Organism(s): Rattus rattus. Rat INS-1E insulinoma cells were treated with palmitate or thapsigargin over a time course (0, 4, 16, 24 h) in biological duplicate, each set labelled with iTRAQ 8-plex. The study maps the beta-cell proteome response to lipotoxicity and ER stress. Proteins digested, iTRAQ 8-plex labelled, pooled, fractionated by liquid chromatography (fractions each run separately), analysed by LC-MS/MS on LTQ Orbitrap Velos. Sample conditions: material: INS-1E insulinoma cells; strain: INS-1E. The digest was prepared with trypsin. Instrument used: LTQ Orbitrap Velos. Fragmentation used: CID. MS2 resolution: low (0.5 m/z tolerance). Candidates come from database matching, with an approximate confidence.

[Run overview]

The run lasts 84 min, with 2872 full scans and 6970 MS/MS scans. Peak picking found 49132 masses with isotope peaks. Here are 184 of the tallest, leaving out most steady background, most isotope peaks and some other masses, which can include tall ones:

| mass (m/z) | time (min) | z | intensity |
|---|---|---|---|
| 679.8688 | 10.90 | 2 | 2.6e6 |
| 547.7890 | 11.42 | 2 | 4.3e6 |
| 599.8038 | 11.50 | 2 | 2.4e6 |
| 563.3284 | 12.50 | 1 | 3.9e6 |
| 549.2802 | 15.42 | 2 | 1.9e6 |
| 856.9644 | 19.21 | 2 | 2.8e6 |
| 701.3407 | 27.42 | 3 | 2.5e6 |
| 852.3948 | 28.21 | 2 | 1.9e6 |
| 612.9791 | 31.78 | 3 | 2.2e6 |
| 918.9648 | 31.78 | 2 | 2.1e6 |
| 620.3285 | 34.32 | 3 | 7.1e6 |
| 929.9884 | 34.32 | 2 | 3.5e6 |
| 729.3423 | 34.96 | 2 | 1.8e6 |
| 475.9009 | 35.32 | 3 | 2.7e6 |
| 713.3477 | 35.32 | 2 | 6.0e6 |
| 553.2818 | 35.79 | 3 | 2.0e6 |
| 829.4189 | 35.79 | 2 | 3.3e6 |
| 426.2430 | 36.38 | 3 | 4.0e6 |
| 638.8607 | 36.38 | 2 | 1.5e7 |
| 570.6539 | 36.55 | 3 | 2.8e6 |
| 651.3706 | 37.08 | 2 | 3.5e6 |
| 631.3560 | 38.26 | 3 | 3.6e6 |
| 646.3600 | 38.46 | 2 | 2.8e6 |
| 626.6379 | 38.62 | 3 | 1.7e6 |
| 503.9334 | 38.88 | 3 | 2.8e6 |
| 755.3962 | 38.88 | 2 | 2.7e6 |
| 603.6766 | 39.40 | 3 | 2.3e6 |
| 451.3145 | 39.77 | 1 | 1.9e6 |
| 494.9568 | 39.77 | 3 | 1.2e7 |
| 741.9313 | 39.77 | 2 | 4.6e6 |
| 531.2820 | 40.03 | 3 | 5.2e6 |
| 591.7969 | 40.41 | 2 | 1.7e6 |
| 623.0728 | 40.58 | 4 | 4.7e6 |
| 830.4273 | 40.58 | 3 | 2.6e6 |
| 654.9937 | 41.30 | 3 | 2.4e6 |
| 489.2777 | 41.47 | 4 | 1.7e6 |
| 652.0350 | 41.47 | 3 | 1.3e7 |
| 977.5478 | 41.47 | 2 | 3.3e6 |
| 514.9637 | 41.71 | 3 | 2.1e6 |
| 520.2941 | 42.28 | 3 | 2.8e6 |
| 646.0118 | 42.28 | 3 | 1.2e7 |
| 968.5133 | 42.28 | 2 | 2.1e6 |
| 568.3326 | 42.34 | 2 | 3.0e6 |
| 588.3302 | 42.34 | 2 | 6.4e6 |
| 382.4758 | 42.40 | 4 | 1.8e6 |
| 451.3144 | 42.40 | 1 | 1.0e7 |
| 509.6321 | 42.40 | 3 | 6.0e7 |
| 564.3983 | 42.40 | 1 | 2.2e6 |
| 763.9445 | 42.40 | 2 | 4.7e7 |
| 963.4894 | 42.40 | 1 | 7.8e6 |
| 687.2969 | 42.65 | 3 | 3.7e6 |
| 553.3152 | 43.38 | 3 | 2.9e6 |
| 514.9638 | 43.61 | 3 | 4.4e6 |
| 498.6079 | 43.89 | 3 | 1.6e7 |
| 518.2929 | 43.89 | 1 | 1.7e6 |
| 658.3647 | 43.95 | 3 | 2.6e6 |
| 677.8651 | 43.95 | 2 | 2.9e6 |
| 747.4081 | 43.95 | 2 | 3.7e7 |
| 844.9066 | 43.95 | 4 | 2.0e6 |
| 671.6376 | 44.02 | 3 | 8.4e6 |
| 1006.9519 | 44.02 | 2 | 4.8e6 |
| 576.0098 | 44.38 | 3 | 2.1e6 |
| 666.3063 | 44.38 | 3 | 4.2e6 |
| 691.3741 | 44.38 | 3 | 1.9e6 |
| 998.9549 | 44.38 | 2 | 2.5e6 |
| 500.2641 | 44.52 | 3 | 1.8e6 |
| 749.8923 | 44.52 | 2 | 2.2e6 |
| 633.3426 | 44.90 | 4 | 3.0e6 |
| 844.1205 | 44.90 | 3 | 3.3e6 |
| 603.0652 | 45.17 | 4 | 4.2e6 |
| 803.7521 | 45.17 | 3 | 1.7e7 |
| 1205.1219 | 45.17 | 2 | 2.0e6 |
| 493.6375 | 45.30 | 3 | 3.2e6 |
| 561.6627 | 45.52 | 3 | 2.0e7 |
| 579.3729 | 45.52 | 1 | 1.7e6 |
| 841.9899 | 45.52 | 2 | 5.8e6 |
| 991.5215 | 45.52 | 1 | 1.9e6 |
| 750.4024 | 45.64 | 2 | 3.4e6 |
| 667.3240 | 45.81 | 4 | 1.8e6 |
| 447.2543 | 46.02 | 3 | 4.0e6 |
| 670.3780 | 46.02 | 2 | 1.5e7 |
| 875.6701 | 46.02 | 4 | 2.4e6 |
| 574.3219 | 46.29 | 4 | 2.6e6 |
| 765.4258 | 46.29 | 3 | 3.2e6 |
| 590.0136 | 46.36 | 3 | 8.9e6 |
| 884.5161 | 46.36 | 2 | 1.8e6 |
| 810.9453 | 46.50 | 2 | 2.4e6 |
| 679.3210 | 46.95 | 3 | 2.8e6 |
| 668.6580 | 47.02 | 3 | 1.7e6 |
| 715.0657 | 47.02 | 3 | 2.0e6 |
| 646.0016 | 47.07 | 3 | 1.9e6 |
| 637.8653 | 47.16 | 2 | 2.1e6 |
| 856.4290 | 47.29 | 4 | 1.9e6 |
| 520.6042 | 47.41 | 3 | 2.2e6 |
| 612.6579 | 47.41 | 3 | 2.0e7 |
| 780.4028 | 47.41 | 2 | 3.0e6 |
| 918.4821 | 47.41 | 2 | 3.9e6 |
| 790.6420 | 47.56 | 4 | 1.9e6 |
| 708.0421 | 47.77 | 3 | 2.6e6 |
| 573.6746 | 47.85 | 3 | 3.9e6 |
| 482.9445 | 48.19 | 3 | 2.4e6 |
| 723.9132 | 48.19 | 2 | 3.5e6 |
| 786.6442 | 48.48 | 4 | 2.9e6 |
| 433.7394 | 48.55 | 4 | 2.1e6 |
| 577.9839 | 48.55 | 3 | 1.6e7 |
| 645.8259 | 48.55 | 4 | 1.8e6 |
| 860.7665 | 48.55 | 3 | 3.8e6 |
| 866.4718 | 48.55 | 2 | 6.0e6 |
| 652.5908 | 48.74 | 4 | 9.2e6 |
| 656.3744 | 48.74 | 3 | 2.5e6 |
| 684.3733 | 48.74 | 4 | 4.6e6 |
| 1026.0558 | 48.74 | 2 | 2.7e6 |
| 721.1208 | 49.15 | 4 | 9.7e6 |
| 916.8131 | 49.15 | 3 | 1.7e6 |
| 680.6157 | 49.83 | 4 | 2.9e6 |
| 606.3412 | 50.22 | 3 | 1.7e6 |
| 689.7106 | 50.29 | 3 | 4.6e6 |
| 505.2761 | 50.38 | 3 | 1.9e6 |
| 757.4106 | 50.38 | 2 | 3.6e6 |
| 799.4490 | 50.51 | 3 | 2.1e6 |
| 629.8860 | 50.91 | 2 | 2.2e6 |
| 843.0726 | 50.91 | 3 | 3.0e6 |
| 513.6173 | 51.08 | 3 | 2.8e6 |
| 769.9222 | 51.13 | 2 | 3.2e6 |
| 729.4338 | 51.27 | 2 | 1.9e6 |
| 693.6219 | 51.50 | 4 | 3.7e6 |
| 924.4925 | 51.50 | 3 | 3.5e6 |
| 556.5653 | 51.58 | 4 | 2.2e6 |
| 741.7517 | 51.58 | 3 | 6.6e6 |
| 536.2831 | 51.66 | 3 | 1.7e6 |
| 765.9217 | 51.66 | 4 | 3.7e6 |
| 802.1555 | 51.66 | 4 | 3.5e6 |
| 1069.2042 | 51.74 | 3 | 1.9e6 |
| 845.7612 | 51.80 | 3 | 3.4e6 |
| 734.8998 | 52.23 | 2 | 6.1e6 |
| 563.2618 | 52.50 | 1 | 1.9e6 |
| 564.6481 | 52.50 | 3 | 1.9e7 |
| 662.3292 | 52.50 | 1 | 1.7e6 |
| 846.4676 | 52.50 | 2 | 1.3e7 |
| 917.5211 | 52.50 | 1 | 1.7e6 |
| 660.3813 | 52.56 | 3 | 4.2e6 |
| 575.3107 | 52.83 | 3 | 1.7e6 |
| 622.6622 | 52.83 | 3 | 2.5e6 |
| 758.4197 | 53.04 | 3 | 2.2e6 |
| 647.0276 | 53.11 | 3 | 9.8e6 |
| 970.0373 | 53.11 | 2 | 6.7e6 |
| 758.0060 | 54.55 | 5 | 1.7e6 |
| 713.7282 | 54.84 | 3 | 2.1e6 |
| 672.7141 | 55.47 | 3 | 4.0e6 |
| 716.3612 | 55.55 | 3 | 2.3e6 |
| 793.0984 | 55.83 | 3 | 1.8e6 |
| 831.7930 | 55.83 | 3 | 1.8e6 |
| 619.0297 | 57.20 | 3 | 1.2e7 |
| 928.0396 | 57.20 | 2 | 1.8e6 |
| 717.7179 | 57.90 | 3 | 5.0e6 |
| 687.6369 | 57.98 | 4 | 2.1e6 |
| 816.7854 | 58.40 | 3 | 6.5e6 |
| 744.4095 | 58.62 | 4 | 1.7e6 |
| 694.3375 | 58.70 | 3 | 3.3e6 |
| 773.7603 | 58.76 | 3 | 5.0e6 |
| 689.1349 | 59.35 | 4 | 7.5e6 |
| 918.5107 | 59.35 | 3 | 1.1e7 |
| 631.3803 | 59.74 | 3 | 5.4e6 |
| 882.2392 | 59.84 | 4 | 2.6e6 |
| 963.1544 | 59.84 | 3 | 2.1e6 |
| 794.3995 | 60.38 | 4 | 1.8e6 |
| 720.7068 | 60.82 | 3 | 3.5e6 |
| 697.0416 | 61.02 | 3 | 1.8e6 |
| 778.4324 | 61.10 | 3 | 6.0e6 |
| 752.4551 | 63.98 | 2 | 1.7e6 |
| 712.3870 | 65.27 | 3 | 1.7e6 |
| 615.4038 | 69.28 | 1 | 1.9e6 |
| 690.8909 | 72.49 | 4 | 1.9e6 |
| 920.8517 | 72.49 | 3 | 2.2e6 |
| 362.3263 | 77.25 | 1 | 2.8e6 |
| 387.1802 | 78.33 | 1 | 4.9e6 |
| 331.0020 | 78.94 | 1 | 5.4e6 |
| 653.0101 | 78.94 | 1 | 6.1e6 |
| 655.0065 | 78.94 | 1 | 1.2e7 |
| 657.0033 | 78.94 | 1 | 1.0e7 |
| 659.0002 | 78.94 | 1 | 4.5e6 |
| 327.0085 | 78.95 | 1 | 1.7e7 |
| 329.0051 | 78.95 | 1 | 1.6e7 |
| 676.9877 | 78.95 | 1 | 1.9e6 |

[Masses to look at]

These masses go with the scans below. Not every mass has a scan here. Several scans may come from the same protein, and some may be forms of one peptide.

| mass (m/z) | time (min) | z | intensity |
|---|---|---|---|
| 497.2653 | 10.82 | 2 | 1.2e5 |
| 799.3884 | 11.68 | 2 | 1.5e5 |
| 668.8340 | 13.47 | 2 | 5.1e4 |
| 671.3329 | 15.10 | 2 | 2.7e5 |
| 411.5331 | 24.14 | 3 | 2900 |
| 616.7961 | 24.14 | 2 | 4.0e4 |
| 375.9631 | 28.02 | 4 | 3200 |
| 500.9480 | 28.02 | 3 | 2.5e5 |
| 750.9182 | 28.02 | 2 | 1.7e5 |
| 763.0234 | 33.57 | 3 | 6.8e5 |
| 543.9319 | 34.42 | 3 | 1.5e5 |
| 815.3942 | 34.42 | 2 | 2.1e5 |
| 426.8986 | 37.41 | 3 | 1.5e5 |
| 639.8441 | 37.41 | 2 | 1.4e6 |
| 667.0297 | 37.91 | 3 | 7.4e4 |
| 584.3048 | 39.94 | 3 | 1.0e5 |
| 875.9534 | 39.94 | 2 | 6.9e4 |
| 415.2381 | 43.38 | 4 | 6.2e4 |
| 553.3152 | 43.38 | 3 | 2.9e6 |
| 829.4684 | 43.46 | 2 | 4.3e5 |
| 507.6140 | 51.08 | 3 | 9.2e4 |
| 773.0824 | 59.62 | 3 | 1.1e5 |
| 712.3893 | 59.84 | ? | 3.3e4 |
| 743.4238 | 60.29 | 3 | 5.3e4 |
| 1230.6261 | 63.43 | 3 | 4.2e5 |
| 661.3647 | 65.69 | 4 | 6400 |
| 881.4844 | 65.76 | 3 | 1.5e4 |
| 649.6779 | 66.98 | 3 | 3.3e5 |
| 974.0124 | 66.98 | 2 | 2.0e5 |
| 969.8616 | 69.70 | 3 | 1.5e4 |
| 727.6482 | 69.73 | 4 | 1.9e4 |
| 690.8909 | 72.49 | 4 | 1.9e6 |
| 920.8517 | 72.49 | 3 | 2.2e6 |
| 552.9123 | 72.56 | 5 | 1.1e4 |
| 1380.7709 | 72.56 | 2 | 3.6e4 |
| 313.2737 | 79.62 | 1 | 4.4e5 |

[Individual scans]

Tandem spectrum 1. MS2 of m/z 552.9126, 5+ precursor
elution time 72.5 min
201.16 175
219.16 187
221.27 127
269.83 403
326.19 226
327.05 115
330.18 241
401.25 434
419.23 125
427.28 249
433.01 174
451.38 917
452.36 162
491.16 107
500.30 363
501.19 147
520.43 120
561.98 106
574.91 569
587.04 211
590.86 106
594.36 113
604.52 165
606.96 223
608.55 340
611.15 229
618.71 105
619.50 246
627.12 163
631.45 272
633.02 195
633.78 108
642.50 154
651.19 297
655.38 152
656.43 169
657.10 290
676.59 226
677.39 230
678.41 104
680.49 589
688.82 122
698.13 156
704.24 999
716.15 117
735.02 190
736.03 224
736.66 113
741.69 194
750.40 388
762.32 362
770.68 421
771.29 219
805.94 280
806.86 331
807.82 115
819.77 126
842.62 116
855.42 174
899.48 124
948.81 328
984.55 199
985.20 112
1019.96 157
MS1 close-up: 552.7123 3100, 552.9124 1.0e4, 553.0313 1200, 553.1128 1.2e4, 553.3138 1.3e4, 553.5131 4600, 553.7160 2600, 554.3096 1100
Marked peaks: y1+ = 451.38 | y10++ = 574.91 | b4+ = 401.25 | y2++ = 269.83 | b11++ = 750.40 | b5+ = 500.30 | y13++ = 762.32 | b12++ = 806.86 | b16++ = 948.81 | y11++ = 631.45 | b9++ = 619.50 | b3+ = 330.18 | b17++ = 984.55 | y6++ = 433.01 | y1+ 13C = 452.36 | b5+ 13C = 501.19 | b15++ = 899.48 | y2-H2O+ = 520.43 | b13++ = 842.62
Likeliest peptide: [Acetyl]-TDAAVSFAK[iTRAQ8plex]DFLAGGVAAAISK[iTRAQ8plex]
ID confidence: 99%

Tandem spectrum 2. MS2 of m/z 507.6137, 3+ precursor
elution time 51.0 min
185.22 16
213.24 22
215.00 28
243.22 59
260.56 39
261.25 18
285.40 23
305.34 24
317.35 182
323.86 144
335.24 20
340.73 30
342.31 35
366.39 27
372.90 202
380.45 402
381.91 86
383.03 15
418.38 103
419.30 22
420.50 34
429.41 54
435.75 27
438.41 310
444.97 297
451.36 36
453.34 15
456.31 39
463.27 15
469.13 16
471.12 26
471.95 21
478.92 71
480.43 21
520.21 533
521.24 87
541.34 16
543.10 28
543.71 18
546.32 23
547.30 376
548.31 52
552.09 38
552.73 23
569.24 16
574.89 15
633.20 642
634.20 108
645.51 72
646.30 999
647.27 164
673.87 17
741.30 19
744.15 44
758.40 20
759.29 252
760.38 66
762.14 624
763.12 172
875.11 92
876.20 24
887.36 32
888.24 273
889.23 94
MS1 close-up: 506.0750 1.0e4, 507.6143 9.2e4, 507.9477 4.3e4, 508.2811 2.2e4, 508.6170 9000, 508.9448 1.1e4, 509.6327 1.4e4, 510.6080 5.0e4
Marked peaks: b3+ = 646.30 | y5+ = 633.20 | y6+ = 762.14 | y4+ = 520.21 | b2+ = 547.30 | y7++ = 438.41 | b5++ = 444.97 | b5+ = 888.24 | b4+ = 759.29 | y3+ = 372.90 | y5++ = 317.35 | y6+ 13C = 763.12 | b3+ 13C = 647.27 | b3++ = 323.86 | y5+ 13C = 634.20 | b1+ = 418.38 | b5+ 13C = 889.23 | y7+ = 875.11 | y4+ 13C = 521.24 | y6++ = 381.91 | b4+ 13C = 760.38 | b2+ 13C = 548.31 | y4++ = 260.56 | y9++ = 552.09 | y7+ 13C = 876.20 | b1+ 13C = 419.30
Likeliest peptide: [iTRAQ8plex]-IEVIEIM[Oxidation]T[Dehydrated]DR
ID confidence: 55%
Also possible: [iTRAQ8plex]-IEVIEIM[Oxidation]TD[Dehydrated]R (35%)

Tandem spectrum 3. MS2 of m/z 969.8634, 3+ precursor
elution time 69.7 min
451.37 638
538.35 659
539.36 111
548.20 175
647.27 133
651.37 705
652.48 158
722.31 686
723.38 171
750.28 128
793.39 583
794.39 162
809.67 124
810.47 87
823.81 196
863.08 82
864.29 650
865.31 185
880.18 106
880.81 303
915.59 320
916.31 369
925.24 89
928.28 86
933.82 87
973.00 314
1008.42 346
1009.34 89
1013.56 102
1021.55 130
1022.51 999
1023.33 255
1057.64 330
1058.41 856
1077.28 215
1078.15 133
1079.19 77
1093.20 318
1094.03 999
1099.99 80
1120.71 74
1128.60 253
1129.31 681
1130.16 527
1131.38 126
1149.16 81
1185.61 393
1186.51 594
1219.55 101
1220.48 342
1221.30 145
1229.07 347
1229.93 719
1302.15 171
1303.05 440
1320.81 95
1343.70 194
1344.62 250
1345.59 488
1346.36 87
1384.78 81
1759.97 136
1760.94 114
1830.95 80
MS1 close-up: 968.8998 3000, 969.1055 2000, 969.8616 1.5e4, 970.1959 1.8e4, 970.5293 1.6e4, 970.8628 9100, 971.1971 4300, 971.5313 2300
Compared with scan 1, this peptide measures about 147.04 Da heavier. The peaks in common include scan 1's y1+. Shifted by that mass, divided by the ion's charge: scan 1's b4+ to 548.20 (b5+ here), b5+ to 647.27 (b6+ here), b11++ to 823.81 (b12++ here), b12++ to 880.81 (b13++ here), b13++ to 916.31 (b14++ here).
Marked peaks: b19++ = 1094.03 | b17++ = 1022.51 | b18++ = 1058.41 | y3+ = 651.37 | y4+ = 722.31 | b20++ = 1129.31 | y2+ = 538.35 | y6+ = 864.29 | y1+ = 451.37 | y5+ = 793.39 | b21++ = 1185.61 | b14++ = 916.31 | b22++ = 1229.07 | b16++ = 973.00 | b13++ = 880.81 | b12++ = 823.81 | y6+ 13C = 865.31 | b5+ = 548.20 | y4+ 13C = 723.38 | y5+ 13C = 794.39 | y3+ 13C = 652.48 | b13+ = 1759.97 | b6+ = 647.27 | b11++ = 750.28 | b13+ 13C = 1760.94 | y2+ 13C = 539.36 | b17-H2O++ = 1013.56 | b10+ = 1384.78 | b14+ = 1830.95
Likeliest peptide: [Acetyl]-M[Oxidation]TDAAVSFAK[iTRAQ8plex]DFLAGGVAAAISK[iTRAQ8plex]
ID confidence: 98%

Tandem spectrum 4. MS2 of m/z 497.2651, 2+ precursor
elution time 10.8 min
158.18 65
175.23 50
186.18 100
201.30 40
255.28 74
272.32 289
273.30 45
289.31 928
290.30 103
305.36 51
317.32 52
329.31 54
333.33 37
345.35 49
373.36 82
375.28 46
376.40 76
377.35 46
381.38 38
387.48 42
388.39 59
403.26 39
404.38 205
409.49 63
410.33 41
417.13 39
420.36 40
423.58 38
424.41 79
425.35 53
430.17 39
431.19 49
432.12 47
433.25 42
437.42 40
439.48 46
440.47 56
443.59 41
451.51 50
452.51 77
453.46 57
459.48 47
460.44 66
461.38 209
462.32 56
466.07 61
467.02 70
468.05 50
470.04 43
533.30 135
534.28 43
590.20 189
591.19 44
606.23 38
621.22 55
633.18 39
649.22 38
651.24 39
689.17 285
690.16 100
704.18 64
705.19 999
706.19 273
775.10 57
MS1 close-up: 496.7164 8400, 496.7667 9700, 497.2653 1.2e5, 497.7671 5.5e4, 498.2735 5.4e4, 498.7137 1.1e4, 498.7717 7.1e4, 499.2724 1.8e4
Marked peaks: b4+ = 705.19 | y3+ = 289.31 | y3-NH3+ = 272.32 | b4+ 13C = 706.19 | b2+ = 461.38 | b1+ or y4+ = 404.38 | y6+ = 590.20 | y5+ = 533.30 | a1+ = 376.40 | y1-NH3+ = 158.18 | b2+ 13C = 462.32 | y1+ = 175.23 | y6+ 13C = 591.19 | y5+ 13C = 534.28
Likeliest peptide: [iTRAQ8plex]-VGEDGGR
ID confidence: 20%
Also possible: [iTRAQ8plex]-LDGDGGR (15%)

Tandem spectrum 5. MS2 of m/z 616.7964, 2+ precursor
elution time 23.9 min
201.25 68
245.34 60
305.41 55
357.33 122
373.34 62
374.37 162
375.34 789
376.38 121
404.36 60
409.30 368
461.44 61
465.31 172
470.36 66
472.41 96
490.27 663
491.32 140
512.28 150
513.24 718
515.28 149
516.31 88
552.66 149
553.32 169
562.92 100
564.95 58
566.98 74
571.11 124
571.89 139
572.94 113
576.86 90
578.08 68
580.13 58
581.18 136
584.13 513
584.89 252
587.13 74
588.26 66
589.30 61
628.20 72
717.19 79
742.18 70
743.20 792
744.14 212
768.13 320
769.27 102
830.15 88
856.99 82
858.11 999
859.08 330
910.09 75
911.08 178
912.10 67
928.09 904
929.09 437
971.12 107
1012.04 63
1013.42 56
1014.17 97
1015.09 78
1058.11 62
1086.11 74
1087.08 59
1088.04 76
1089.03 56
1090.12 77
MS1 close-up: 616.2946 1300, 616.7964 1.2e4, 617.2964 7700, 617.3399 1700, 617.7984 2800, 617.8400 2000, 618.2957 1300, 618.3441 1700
Marked peaks: b4+ = 858.11 | b3+ = 743.20 | y3+ = 375.34 | y4+ = 490.27 | b4+ 13C = 859.08 | y6+ = 768.13 | b3+ 13C = 744.14 | b1+ = 465.31 | y4+ 13C = 491.32 | y3+ 13C = 376.38 | y6+ 13C = 769.27 | y5-H2O+ = 587.13 | b2+ = 628.20
Likeliest peptide: [iTRAQ8plex]-C[Carbamidomethyl]YDDLSR
ID confidence: 98%

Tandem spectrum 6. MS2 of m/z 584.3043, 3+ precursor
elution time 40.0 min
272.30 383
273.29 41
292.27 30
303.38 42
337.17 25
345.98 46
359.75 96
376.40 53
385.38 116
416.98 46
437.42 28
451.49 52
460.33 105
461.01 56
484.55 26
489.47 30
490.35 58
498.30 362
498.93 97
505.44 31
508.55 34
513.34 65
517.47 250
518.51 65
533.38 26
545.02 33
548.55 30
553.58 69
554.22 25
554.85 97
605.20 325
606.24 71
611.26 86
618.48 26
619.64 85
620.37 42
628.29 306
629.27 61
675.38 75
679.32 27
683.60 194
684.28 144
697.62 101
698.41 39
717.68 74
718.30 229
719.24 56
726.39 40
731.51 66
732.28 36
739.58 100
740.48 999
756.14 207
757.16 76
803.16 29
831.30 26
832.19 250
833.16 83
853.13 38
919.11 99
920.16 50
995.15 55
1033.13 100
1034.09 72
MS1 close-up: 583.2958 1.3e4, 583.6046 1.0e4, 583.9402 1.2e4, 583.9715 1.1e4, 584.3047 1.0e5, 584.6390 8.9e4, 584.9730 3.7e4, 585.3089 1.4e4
Marked peaks: b10++ = 740.48 | y2+ = 272.30 | b6++ = 498.30 | b3+ = 605.20 | y5+ = 628.29 | b5+ = 832.19 | y8++ = 517.47 | b4+ = 718.30 | y6+ = 756.14 | b9++ = 683.60 | y3+ = 385.38 | y7++ = 460.33 | y7+ = 919.11 | b4++ = 359.75 | b8++ = 619.64 | b5+ 13C = 833.16 | y6+ 13C = 757.16 | b3+ 13C = 606.24 | y4+ = 513.34 | y5+ 13C = 629.27 | b4+ 13C = 719.24 | y7+ 13C = 920.16
Likeliest peptide: [iTRAQ8plex]-ANDINYQDQIPR
ID confidence: 99%

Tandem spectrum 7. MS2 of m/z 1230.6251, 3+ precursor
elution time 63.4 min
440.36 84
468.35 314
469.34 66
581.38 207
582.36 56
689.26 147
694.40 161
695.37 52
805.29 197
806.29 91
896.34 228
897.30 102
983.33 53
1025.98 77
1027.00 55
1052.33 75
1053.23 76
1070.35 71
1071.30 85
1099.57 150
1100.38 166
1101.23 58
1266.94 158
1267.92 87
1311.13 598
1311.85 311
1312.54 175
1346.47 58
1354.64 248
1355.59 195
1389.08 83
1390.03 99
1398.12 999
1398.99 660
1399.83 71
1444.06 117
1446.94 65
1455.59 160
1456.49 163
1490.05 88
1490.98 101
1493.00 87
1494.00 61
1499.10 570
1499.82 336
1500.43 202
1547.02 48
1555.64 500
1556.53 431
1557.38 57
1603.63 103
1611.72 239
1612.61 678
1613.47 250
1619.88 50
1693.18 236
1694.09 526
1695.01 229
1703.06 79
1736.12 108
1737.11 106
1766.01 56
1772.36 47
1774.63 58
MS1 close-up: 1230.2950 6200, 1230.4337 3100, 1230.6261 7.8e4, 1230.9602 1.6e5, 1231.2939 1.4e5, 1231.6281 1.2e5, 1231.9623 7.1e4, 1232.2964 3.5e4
Marked peaks: y24++ = 1398.12 | y22++ = 1311.13 | y26++ = 1499.10 | y27++ = 1555.64 | b1+ = 468.35 | y23++ = 1354.64 | y28++ = 1611.72 | b27-H2O++ or b27-NH3++ = 1693.18 | b5+ = 896.34 | b2+ = 581.38 | y6+ = 805.29 | b3+ = 694.40 | y25++ = 1455.59 | y18++ = 1099.57 | y5-NH3+ = 689.26 | y13-NH3+ or y28-NH3++ = 1603.63 | b5+ 13C = 897.30 | y6+ 13C = 806.29 | b24++ = 1493.00 | a1+ = 440.36 | y17++ = 1025.98 | b7+ = 1070.35 | b1+ 13C = 469.34 | b2+ 13C = 582.36 | b6+ = 983.33 | b3+ 13C = 695.37
Likeliest peptide: [iTRAQ8plex]-YILSDSSPVPEFPVAYLTSENRDVW[Dioxidation]AELR
ID confidence: 35%

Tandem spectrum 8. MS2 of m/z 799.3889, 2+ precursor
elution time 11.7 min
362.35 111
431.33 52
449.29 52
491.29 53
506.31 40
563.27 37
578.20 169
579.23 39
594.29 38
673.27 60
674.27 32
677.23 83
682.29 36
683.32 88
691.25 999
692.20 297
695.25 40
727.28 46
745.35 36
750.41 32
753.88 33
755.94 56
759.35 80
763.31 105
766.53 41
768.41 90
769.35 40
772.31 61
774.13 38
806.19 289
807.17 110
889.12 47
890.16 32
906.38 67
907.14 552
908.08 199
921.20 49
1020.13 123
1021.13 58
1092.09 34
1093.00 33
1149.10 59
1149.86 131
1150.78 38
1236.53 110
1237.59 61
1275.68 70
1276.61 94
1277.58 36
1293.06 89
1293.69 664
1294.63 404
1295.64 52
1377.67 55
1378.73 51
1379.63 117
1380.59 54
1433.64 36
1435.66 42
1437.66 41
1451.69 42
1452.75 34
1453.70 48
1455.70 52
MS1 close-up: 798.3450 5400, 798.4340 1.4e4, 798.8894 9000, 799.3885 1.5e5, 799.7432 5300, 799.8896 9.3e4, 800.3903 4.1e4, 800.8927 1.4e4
Marked peaks: y6+ = 691.25 | b7+ = 907.14 | y6+ 13C = 692.20 | y7+ = 806.19 | b7+ 13C = 908.08 | y5+ = 578.20 | b8+ = 1020.13 | b1+ = 362.35 | y12+ = 1236.53 | y7+ 13C = 807.17 | b5+ = 677.23 | y12+ 13C = 1237.59 | y6-H2O+ = 673.27 | b8+ 13C = 1021.13 | y4+ = 491.29 | b2+ = 449.29 | b2-H2O+ = 431.33 | y8+ = 921.20 | b3+ = 506.31 | y5+ 13C = 579.23 | b6-H2O+ = 774.13 | b4+ = 563.27
Likeliest peptide: [iTRAQ8plex]-GSGGNDDISTSQR
ID confidence: 99%

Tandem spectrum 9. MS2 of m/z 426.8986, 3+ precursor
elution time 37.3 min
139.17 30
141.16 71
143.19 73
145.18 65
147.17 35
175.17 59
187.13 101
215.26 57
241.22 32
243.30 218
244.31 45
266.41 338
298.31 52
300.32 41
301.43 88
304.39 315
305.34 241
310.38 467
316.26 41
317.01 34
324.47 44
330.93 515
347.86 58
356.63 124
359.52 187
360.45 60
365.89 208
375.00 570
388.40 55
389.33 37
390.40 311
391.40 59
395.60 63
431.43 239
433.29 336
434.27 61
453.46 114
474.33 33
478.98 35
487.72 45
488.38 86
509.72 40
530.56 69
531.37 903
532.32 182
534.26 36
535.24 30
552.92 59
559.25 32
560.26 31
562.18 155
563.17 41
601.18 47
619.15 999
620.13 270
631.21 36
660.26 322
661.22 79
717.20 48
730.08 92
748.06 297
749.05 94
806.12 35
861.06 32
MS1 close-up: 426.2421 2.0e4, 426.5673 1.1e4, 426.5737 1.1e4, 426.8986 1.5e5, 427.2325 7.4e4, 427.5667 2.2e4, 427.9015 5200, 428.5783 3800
Marked peaks: y5+ = 619.15 | b2+ = 531.37 | y6++ = 375.00 | y5++ = 310.38 | y3+ = 433.29 | b3+ = 660.26 | y2+ = 304.39 | a1+ = 390.40 | y6+ = 748.06 | y5+ 13C = 620.13 | y7++ = 431.43 | y6-H2O++ = 365.89 | b4++ = 359.52 | b2+ 13C = 532.32 | y4+ = 562.18 | y6+ 13C = 749.05 | b6++ = 488.38 | b3+ 13C = 661.22 | y3+ 13C = 434.27 | b7++ = 552.92 | y1+ = 175.17 | y4+ 13C = 563.17
Likeliest peptide: [iTRAQ8plex]-LLEGEEER
ID confidence: 99%

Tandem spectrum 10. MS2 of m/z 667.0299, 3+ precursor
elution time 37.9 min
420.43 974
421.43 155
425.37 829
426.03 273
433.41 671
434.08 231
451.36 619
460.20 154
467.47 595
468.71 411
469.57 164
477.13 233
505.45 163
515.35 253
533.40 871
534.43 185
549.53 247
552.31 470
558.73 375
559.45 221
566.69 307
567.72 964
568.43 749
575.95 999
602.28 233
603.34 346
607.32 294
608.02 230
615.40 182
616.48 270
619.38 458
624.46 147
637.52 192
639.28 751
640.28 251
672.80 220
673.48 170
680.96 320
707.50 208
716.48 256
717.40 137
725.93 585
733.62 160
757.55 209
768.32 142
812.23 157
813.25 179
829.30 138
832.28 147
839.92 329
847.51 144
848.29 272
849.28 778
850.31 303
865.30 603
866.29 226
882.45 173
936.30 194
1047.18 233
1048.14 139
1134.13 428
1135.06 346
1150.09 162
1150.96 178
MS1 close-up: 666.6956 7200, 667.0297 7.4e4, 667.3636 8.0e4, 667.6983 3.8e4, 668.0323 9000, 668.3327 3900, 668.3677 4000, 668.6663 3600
Marked peaks: nothing assigned
Likeliest peptide: no reliable match

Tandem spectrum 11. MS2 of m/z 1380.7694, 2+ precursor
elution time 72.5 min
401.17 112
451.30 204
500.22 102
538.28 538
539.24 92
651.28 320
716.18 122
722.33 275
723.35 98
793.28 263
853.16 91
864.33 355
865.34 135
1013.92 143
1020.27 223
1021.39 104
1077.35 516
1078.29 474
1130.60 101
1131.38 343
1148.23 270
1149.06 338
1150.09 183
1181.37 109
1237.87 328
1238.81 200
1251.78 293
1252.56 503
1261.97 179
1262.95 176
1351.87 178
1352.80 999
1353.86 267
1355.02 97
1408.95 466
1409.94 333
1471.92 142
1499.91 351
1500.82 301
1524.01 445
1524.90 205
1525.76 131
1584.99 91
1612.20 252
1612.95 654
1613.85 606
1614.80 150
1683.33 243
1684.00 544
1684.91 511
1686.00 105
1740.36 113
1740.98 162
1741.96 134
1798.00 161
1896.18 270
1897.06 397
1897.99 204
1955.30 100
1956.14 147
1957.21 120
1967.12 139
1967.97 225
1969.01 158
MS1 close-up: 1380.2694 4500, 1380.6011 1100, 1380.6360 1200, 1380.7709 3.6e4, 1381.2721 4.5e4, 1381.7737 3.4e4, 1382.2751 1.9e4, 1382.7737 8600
Same neutral mass as scan 1, in a different charge state and at about the same time. Recurring here: scan 1's b4+, b5+ and y1+.
Marked peaks: b10+ = 1352.80 | b12+ = 1612.95 | b12+ 13C = 1613.85 | b13+ = 1684.00 | y2+ = 538.28 | b13+ 13C = 1684.91 | y12+ = 1408.95 | y13+ = 1524.01 | b16+ = 1897.06 | b11+ = 1499.91 | y17++ = 1131.38 | y10+ = 1149.06 | y12+ 13C = 1409.94 | b9+ = 1237.87 | y3+ = 651.28 | b11+ 13C = 1500.82 | y20++ = 1251.78 | y4+ = 722.33 | b10+ 13C = 1353.86 | b17+ = 1967.97 | b18++ = 1020.27 | y13+ 13C = 1524.90 | y1+ = 451.30 | b16+ 13C = 1897.99 | b9+ 13C = 1238.81 | y10+ 13C = 1150.09 | y11+ = 1261.97 | y11+ 13C = 1262.95 | b14+ = 1740.98 | b15+ = 1798.00 | b17+ 13C = 1969.01 | y14+ = 1956.14 | b14+ 13C = 1741.96 | y14+ 13C = 1957.21 | b4+ = 401.17 | b5+ = 500.22 | y4+ 13C = 723.35 | y2+ 13C = 539.24 | a12+ = 1584.99
Likeliest peptide: [Acetyl]-TDAAVSFAK[iTRAQ8plex]DFLAGGVAAAISK[iTRAQ8plex]
ID confidence: 99%

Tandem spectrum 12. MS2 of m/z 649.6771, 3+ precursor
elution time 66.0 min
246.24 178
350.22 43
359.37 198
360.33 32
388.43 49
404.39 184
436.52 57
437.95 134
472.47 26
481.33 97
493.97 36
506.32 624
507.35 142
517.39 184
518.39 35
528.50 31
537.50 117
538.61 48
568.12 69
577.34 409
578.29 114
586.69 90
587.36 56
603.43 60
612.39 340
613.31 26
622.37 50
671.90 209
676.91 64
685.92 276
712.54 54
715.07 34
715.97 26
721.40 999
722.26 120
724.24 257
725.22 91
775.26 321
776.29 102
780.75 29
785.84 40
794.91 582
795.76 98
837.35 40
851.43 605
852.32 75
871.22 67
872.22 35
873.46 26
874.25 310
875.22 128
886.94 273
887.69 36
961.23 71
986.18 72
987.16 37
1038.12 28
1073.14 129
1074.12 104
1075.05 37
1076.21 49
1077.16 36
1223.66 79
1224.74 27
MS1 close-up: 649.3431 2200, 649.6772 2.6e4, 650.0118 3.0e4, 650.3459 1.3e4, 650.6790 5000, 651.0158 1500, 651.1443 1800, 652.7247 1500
Marked peaks: b10++ = 721.40 | y4+ = 506.32 | b12++ = 851.43 | b11++ = 794.91 | y5+ = 577.34 | b8++ = 612.39 | b4+ = 775.26 | b5+ = 874.25 | b9++ = 685.92 | b13++ = 886.94 | y6+ = 724.24 | y3+ = 359.37 | b1+ = 404.39 | b2+ = 517.39 | y2+ = 246.24 | y4+ 13C = 507.35 | b5++ = 437.95 | b5+ 13C = 875.22 | y9++ = 537.50 | y5+ 13C = 578.29 | b4+ 13C = 776.29 | b6++ = 481.33 | y6+ 13C = 725.22 | y10++ = 586.69 | b8+ = 1223.66 | b9-H2O++ = 676.91 | b8-H2O++ = 603.43 | y7++ = 436.52 | b10-H2O++ = 712.54 | y8++ = 493.97 | b2+ 13C = 518.39 | y3+ 13C = 360.33 | b8+ 13C = 1224.74
Likeliest peptide: [iTRAQ8plex]-VIEEVSDM[Oxidation]FAFIAR
ID confidence: 99%

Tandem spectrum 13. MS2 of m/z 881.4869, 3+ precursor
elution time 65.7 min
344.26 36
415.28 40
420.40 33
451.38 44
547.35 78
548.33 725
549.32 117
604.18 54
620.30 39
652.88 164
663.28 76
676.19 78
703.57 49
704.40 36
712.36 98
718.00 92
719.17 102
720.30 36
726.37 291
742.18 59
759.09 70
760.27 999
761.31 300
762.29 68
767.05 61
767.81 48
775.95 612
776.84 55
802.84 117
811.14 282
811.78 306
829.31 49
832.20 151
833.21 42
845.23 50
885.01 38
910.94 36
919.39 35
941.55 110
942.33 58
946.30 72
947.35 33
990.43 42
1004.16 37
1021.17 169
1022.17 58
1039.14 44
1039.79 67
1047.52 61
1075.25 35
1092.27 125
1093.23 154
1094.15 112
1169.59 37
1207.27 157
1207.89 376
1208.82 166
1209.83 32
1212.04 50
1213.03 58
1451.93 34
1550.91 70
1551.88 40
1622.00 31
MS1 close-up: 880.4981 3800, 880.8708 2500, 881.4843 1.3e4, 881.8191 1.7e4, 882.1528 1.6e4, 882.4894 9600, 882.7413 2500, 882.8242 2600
Marked peaks: y4+ = 760.27 | y2+ = 548.33 | b11++ = 775.95 | b12++ = 811.78 | y4+ 13C = 761.31 | b10++ = 726.37 | y6+ = 1021.17 | b9++ = 652.88 | b8+ = 1207.27 | b7+ = 1093.23 | b5+ = 832.20 | y7+ = 1092.27 | b12-NH3++ or b12-H2O++ = 802.84 | y2+ 13C = 549.32 | b7+ 13C = 1094.15 | b14++ = 941.55 | b4+ = 719.17 | y10++ = 718.00 | y3+ = 663.28 | b6+ = 946.30 | y4-H2O+ = 742.18 | y6+ 13C = 1022.17 | b5+ 13C = 833.21 | b15++ = 990.43 | b3+ = 620.30 | b13++ = 885.01 | b4+ 13C = 720.30 | b6+ 13C = 947.35
Likeliest peptide: [iTRAQ8plex]-DSIVLNFNPFVAFNPDPK[iTRAQ8plex]
ID confidence: 99%

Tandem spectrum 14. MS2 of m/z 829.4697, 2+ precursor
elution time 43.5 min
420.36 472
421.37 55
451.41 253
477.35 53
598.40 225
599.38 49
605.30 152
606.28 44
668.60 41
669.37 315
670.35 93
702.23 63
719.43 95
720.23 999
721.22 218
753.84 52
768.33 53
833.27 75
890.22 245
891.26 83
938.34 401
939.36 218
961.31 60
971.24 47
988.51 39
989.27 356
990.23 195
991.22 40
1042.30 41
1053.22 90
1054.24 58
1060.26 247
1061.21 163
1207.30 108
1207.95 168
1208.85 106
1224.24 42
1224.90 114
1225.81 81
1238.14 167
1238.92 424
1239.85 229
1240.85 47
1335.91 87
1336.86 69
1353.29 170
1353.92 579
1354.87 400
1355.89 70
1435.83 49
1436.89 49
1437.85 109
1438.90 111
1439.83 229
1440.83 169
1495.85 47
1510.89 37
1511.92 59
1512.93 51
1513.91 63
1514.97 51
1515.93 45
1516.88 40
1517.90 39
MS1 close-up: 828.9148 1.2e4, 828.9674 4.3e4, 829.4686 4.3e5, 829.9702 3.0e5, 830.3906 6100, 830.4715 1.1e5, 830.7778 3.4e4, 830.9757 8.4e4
Marked peaks: b4+ = 720.23 | b1+ = 420.36 | y9+ = 1238.92 | y6+ = 938.34 | b7+ = 989.27 | y3+ = 669.37 | y1+ = 451.41 | b6+ = 890.22 | y9+ 13C = 1239.85 | y2+ = 598.40 | b4+ 13C = 721.22 | y6+ 13C = 939.36 | b7+ 13C = 990.23 | b3+ = 605.30 | y3+ 13C = 670.35 | b6+ 13C = 891.26 | b5+ = 833.27 | b4-H2O+ = 702.23 | b1+ 13C = 421.37 | y4+ = 768.33 | b2+ = 477.35 | y2+ 13C = 599.38 | b3+ 13C = 606.28
Likeliest peptide: [iTRAQ8plex]-N[Deamidated]GQDLGVAFK[iTRAQ8plex]
ID confidence: 99%

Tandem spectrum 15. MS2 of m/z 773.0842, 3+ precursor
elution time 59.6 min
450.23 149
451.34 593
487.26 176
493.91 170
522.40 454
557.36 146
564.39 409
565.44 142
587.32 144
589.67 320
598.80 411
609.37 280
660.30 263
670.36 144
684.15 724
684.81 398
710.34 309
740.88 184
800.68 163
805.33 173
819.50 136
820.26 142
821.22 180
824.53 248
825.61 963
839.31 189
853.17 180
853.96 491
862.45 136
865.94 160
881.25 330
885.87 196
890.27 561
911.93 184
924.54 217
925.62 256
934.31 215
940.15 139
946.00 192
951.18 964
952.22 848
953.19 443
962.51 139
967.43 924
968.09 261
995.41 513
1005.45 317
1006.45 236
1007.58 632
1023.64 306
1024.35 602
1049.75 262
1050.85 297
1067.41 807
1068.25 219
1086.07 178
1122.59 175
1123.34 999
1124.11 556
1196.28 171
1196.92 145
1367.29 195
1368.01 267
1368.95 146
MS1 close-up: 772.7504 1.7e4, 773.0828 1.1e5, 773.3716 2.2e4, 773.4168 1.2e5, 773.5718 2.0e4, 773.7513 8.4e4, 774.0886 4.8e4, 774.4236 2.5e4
Marked peaks: nothing assigned
Likeliest peptide: unidentified

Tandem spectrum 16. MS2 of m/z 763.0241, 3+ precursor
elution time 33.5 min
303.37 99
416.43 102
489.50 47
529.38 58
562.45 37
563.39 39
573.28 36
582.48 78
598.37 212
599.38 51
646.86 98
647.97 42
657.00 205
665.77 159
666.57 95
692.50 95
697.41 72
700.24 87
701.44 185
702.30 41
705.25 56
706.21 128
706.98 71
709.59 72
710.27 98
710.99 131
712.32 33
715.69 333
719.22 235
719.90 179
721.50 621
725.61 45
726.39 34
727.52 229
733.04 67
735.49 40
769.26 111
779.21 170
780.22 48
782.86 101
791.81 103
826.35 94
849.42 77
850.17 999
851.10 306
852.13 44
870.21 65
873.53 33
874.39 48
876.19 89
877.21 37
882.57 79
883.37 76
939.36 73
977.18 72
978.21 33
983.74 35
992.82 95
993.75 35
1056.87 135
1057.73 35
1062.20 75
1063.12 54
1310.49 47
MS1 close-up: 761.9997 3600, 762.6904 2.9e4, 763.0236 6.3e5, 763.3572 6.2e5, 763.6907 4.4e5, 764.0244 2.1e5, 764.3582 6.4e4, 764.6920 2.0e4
Marked peaks: nothing assigned
Likeliest peptide: unknown

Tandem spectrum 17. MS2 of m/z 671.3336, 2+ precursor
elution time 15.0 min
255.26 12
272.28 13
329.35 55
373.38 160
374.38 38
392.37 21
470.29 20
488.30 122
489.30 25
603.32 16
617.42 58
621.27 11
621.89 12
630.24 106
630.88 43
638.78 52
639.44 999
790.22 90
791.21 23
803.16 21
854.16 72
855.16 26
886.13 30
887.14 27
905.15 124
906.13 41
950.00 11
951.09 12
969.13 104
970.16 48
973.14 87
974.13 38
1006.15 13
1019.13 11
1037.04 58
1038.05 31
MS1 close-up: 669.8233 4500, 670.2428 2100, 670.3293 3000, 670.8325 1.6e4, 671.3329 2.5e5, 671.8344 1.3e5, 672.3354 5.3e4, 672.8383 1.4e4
Marked peaks: y3+ = 373.38 | y4+ = 488.30 | b6+ = 969.13 | b5+ = 854.16 | b6+ 13C = 970.16 | y3+ 13C = 374.38 | b5+ 13C = 855.16 | y4+ 13C = 489.30 | y7+ = 803.16
Likeliest peptide: [iTRAQ8plex]-SM[Oxidation]SIDDTPR
ID confidence: 99%

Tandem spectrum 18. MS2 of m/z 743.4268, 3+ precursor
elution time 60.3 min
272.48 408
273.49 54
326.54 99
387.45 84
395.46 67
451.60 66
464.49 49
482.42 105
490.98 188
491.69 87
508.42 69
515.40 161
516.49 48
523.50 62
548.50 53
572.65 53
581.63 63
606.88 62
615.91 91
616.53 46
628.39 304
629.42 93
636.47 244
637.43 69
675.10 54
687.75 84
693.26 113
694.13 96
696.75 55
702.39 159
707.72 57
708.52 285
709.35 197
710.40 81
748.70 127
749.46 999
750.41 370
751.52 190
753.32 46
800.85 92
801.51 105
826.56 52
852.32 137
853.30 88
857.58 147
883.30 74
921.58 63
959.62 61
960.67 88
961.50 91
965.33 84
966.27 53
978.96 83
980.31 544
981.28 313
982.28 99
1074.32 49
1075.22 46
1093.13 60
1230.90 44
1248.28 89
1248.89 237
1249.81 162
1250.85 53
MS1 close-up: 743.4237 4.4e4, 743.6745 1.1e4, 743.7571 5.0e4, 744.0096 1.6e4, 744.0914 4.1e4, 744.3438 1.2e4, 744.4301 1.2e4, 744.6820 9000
Marked peaks: b4+ = 749.46 | y9+ = 980.31 | y2+ = 272.48 | b4+ 13C = 750.41 | y9+ 13C = 981.28 | y5+ = 628.39 | b3+ = 636.47 | b9+ = 1248.89 | y9++ = 490.98 | b9+ 13C = 1249.81 | y4+ = 515.40 | b11++ = 702.39 | b14++ = 857.58 | y5+ 13C = 629.42 | b13++ = 800.85 | b9-H2O++ = 615.91 | y3+ = 387.45 | b16++ = 978.96 | b3+ 13C = 637.43 | b15++ = 921.58 | b2+ = 523.50 | b6+ = 959.62 | y7+ = 826.56 | y4+ 13C = 516.49
Likeliest peptide: [iTRAQ8plex]-AFLIPLDSSPGVVLQDPR
ID confidence: 99%

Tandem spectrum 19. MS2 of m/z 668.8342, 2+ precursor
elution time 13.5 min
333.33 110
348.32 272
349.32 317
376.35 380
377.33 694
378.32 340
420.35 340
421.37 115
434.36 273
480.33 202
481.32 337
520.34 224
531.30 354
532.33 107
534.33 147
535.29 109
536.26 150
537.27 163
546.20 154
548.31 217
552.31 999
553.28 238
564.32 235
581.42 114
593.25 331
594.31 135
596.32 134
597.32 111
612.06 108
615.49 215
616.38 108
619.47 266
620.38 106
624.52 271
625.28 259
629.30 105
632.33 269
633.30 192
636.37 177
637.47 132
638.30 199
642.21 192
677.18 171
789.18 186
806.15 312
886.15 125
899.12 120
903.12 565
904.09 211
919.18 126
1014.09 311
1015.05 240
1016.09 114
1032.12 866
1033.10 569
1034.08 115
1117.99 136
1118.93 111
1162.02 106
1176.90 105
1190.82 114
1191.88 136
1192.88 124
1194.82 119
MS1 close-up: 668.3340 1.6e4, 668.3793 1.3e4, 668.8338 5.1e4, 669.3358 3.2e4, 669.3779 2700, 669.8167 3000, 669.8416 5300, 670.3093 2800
Marked peaks: y7+ = 903.12 | y4+ = 531.30 | b4+ = 806.15 | a2+ = 520.34 | b2+ = 548.31 | y7+ 13C = 904.09 | y5-H2O+ = 642.21 | y6+ = 789.18 | b3+ = 677.18 | b5+ = 919.18 | y4+ 13C = 532.33
Likeliest peptide: [iTRAQ8plex]-ENEELNER
ID confidence: 95%

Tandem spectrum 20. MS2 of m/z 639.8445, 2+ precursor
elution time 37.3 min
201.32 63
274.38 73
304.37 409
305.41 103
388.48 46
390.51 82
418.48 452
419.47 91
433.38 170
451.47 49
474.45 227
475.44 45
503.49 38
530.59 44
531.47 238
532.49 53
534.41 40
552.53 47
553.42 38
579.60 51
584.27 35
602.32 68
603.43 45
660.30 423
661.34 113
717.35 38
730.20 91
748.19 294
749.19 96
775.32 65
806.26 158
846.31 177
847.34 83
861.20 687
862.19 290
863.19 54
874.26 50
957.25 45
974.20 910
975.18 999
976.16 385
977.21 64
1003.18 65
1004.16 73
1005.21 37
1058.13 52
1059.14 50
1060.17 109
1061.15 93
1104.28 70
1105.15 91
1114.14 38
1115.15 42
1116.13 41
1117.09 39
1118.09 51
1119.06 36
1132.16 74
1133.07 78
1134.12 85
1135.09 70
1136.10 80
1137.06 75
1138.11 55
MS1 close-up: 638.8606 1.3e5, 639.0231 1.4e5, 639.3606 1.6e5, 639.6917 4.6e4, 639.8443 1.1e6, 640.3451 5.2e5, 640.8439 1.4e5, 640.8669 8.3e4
The same neutral mass as scan 9, in a different charge state and at about the same time. Recurring here: scan 9's b2+, b3+, y2+, y3+ and y6+.
Marked peaks: b6+ = 975.18 | y7+ = 861.20 | b1+ = 418.48 | b3+ = 660.30 | y2+ = 304.37 | b6+ 13C = 976.16 | y6+ = 748.19 | y7+ 13C = 862.19 | b2+ = 531.47 | b5+ = 846.31 | y3+ = 433.38 | b3+ 13C = 661.34 | y6+ 13C = 749.19 | y6-H2O+ = 730.20 | b1+ 13C = 419.47 | b5+ 13C = 847.34 | b7+ = 1104.28 | b2+ 13C = 532.49 | b4+ = 717.35
Likeliest peptide: [iTRAQ8plex]-LLEGEEER
ID confidence: 99%

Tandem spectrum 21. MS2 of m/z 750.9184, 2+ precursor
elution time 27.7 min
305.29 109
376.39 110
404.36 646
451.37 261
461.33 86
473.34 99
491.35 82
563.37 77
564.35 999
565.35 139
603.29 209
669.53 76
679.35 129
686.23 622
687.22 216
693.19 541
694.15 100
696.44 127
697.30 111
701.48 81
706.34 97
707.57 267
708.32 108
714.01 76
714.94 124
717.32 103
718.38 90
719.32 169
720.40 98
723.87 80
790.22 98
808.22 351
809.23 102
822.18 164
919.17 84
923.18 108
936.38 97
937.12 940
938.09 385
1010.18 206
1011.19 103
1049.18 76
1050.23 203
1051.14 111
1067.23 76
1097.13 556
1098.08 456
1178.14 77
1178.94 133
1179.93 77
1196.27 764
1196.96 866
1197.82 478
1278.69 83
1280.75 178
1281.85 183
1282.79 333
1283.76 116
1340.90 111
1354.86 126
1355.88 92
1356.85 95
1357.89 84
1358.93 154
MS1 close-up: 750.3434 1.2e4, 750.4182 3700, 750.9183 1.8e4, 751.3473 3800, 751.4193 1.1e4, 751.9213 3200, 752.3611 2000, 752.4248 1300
Marked peaks: y2+ = 564.35 | b6+ = 937.12 | y4++ or b1+ = 404.36 | y7+ = 1097.13 | b4+ = 693.19 | y7+ 13C = 1098.08 | b6+ 13C = 938.09 | y4+ = 808.22 | y6+ = 1010.18 | b7+ = 1050.23 | b5+ = 822.18 | y2+ 13C = 565.35 | y3+ = 679.35 | b7+ 13C = 1051.14 | y5+ = 923.18 | y6+ 13C = 1011.19 | y4+ 13C = 809.23 | b4+ 13C = 694.15 | y4-H2O+ = 790.22 | b6-H2O+ = 919.17
Likeliest peptide: [iTRAQ8plex]-VSSDEDLK[iTRAQ8plex]
ID confidence: 99%

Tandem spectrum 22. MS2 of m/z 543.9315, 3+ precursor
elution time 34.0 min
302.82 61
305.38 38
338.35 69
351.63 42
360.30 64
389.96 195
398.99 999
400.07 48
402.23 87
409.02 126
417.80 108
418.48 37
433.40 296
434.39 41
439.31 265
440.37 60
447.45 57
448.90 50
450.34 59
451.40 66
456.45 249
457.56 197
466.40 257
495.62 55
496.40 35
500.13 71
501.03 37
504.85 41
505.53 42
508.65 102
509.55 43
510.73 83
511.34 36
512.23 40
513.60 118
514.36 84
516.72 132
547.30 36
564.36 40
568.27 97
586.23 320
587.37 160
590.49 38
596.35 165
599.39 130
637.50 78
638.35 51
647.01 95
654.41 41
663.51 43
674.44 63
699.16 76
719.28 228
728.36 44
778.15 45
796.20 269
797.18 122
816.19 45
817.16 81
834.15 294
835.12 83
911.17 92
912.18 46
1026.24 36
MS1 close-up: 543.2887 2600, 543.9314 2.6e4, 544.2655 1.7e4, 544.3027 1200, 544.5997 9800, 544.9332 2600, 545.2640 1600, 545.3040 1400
Marked peaks: y6++ = 398.99 | y4+ = 586.23 | b5+ = 834.15 | y6+ = 796.20 | y3+ = 439.31 | b6++ = 466.40 | y7++ = 456.45 | b4+ = 719.28 | b8++ = 596.35 | y4+ 13C = 587.37 | y10++ = 599.39 | y6+ 13C = 797.18 | y8++ or b7-H2O++ = 513.60 | b5++ = 417.80 | y4-H2O+ = 568.27 | b9++ = 647.01 | y7+ = 911.17 | b5+ 13C = 835.12 | y5+ = 699.16 | y3+ 13C = 440.37 | y7+ 13C = 912.18 | b10++ = 728.36 | b2+ = 547.30
Likeliest peptide: [iTRAQ8plex]-QNGDDPLM[Oxidation]TYR
ID confidence: 99%

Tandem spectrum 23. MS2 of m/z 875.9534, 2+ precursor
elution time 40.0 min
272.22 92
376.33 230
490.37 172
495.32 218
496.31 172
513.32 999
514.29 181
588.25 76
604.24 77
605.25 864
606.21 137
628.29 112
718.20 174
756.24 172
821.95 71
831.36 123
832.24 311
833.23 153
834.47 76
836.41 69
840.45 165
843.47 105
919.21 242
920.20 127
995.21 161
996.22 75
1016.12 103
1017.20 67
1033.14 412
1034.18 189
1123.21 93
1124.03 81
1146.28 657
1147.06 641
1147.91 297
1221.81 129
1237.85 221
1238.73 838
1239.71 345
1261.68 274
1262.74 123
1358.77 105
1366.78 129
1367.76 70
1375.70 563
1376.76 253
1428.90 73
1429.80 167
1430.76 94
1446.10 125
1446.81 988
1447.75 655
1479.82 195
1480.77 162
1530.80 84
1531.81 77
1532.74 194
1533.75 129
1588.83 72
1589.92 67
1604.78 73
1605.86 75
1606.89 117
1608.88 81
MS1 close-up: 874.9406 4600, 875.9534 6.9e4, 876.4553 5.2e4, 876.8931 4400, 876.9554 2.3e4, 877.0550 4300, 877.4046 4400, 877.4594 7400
Same neutral mass as scan 6, in a different charge state and at about the same time. Recurring here: scan 6's b3+, b4+, b5+, y2+, y4+, y5+ and y6+.
Marked peaks: y4+ = 513.32 | b3+ = 605.25 | b8+ = 1238.73 | y9+ = 1146.28 | y11+ = 1375.70 | y8+ = 1033.14 | b8+ 13C = 1239.71 | b5+ = 832.24 | y10+ = 1261.68 | y11+ 13C = 1376.76 | b1+ = 376.33 | y4-H2O+ = 495.32 | b10+ = 1479.82 | y8+ 13C = 1034.18 | y4+ 13C = 514.29 | b4+ = 718.20 | y6+ = 756.24 | b2+ = 490.37 | b10+ 13C = 1480.77 | b5+ 13C = 833.23 | b3+ 13C = 606.21 | b9+ = 1366.78 | y10+ 13C = 1262.74 | y5+ = 628.29 | y2+ = 272.22 | b3-NH3+ = 588.25 | b9+ 13C = 1367.76
Likeliest peptide: [iTRAQ8plex]-ANDINYQDQIPR
ID confidence: 99%

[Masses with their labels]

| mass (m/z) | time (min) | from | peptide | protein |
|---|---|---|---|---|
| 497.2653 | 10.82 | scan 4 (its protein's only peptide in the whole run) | [iTRAQ8plex]-VGEDGGR (only a guess) | Nnat, if the peptide is right (rests on one peptide) |
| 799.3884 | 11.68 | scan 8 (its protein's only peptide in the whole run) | [iTRAQ8plex]-GSGGNDDISTSQR | Cenpc (rests on one peptide) |
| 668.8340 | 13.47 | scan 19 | [iTRAQ8plex]-ENEELNER | Rock1 |
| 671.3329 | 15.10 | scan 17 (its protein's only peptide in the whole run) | [iTRAQ8plex]-SM[Oxidation]SIDDTPR | Dock7 (rests on one peptide) |
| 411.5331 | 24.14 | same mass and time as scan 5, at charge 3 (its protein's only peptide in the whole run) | [iTRAQ8plex]-C[Carbamidomethyl]YDDLSR | Nol6 (rests on one peptide) |
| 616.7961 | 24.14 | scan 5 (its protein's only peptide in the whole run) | [iTRAQ8plex]-C[Carbamidomethyl]YDDLSR | Nol6 (rests on one peptide) |
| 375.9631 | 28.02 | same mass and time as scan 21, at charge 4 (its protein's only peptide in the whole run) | [iTRAQ8plex]-VSSDEDLK[iTRAQ8plex] | Snx5 (rests on one peptide) |
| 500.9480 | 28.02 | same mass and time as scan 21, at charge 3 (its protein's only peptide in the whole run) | [iTRAQ8plex]-VSSDEDLK[iTRAQ8plex] | Snx5 (rests on one peptide) |
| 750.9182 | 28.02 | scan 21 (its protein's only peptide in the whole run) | [iTRAQ8plex]-VSSDEDLK[iTRAQ8plex] | Snx5 (rests on one peptide) |
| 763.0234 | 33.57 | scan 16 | no label | - |
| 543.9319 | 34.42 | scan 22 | [iTRAQ8plex]-QNGDDPLM[Oxidation]TYR | Lmna |
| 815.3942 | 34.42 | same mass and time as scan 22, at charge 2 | [iTRAQ8plex]-QNGDDPLM[Oxidation]TYR | Lmna |
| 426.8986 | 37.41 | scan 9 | [iTRAQ8plex]-LLEGEEER | Lmna (or a close relative) |
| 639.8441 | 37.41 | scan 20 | [iTRAQ8plex]-LLEGEEER | Lmna (or a close relative) |
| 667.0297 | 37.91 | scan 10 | no label | - |
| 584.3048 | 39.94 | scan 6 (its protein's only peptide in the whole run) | [iTRAQ8plex]-ANDINYQDQIPR | Fem1b (rests on one peptide) |
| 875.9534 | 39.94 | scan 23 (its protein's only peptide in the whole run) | [iTRAQ8plex]-ANDINYQDQIPR | Fem1b (rests on one peptide) |
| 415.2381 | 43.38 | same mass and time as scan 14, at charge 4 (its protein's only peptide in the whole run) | [iTRAQ8plex]-N[Deamidated]GQDLGVAFK[iTRAQ8plex] | Hnrnpu (rests on one peptide) |
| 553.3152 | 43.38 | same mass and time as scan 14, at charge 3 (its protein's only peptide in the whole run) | [iTRAQ8plex]-N[Deamidated]GQDLGVAFK[iTRAQ8plex] | Hnrnpu (rests on one peptide) |
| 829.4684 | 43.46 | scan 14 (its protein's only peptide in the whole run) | [iTRAQ8plex]-N[Deamidated]GQDLGVAFK[iTRAQ8plex] | Hnrnpu (rests on one peptide) |
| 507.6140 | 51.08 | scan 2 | [iTRAQ8plex]-IEVIEIM[Oxidation]T[Dehydrated]DR (site uncertain) | Hnrnpa1 |
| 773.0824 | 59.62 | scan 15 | no label | - |
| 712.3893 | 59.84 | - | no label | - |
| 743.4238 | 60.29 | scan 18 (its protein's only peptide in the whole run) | [iTRAQ8plex]-AFLIPLDSSPGVVLQDPR | Zc3h6 (rests on one peptide) |
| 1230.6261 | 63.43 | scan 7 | [iTRAQ8plex]-YILSDSSPVPEFPVAYLTSENRDVW[Dioxidation]AELR (only a guess) | Cpt2, if the peptide is right |
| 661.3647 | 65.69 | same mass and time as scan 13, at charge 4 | [iTRAQ8plex]-DSIVLNFNPFVAFNPDPK[iTRAQ8plex] | Cpt2 |
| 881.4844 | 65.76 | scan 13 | [iTRAQ8plex]-DSIVLNFNPFVAFNPDPK[iTRAQ8plex] | Cpt2 |
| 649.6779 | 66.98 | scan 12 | [iTRAQ8plex]-VIEEVSDM[Oxidation]FAFIAR | Prep |
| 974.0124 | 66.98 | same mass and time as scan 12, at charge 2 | [iTRAQ8plex]-VIEEVSDM[Oxidation]FAFIAR | Prep |
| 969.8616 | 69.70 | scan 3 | [Acetyl]-M[Oxidation]TDAAVSFAK[iTRAQ8plex]DFLAGGVAAAISK[iTRAQ8plex] | Slc25a5 |
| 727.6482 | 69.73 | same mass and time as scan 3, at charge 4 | [Acetyl]-M[Oxidation]TDAAVSFAK[iTRAQ8plex]DFLAGGVAAAISK[iTRAQ8plex] | Slc25a5 |
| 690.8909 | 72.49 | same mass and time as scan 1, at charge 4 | [Acetyl]-TDAAVSFAK[iTRAQ8plex]DFLAGGVAAAISK[iTRAQ8plex] | Slc25a5 |
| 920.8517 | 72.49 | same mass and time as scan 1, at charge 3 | [Acetyl]-TDAAVSFAK[iTRAQ8plex]DFLAGGVAAAISK[iTRAQ8plex] | Slc25a5 |
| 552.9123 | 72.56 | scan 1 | [Acetyl]-TDAAVSFAK[iTRAQ8plex]DFLAGGVAAAISK[iTRAQ8plex] | Slc25a5 |
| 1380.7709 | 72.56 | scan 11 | [Acetyl]-TDAAVSFAK[iTRAQ8plex]DFLAGGVAAAISK[iTRAQ8plex] | Slc25a5 |
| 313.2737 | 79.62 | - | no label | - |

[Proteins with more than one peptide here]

- Scans 1, 3 and 11: 2 peptides of ADP/ATP translocase 2 (Slc25a5, Q09073, Rattus norvegicus). These scans cover residues 1-23 of its 298 residues.
- Scans 9, 20 and 22: 2 peptides of Prelamin-A/C (Lmna, P48679, Rattus norvegicus). These scans cover residues 379-386 and 472-482 of its 665 residues. 1 of the peptides could also come from a close relative.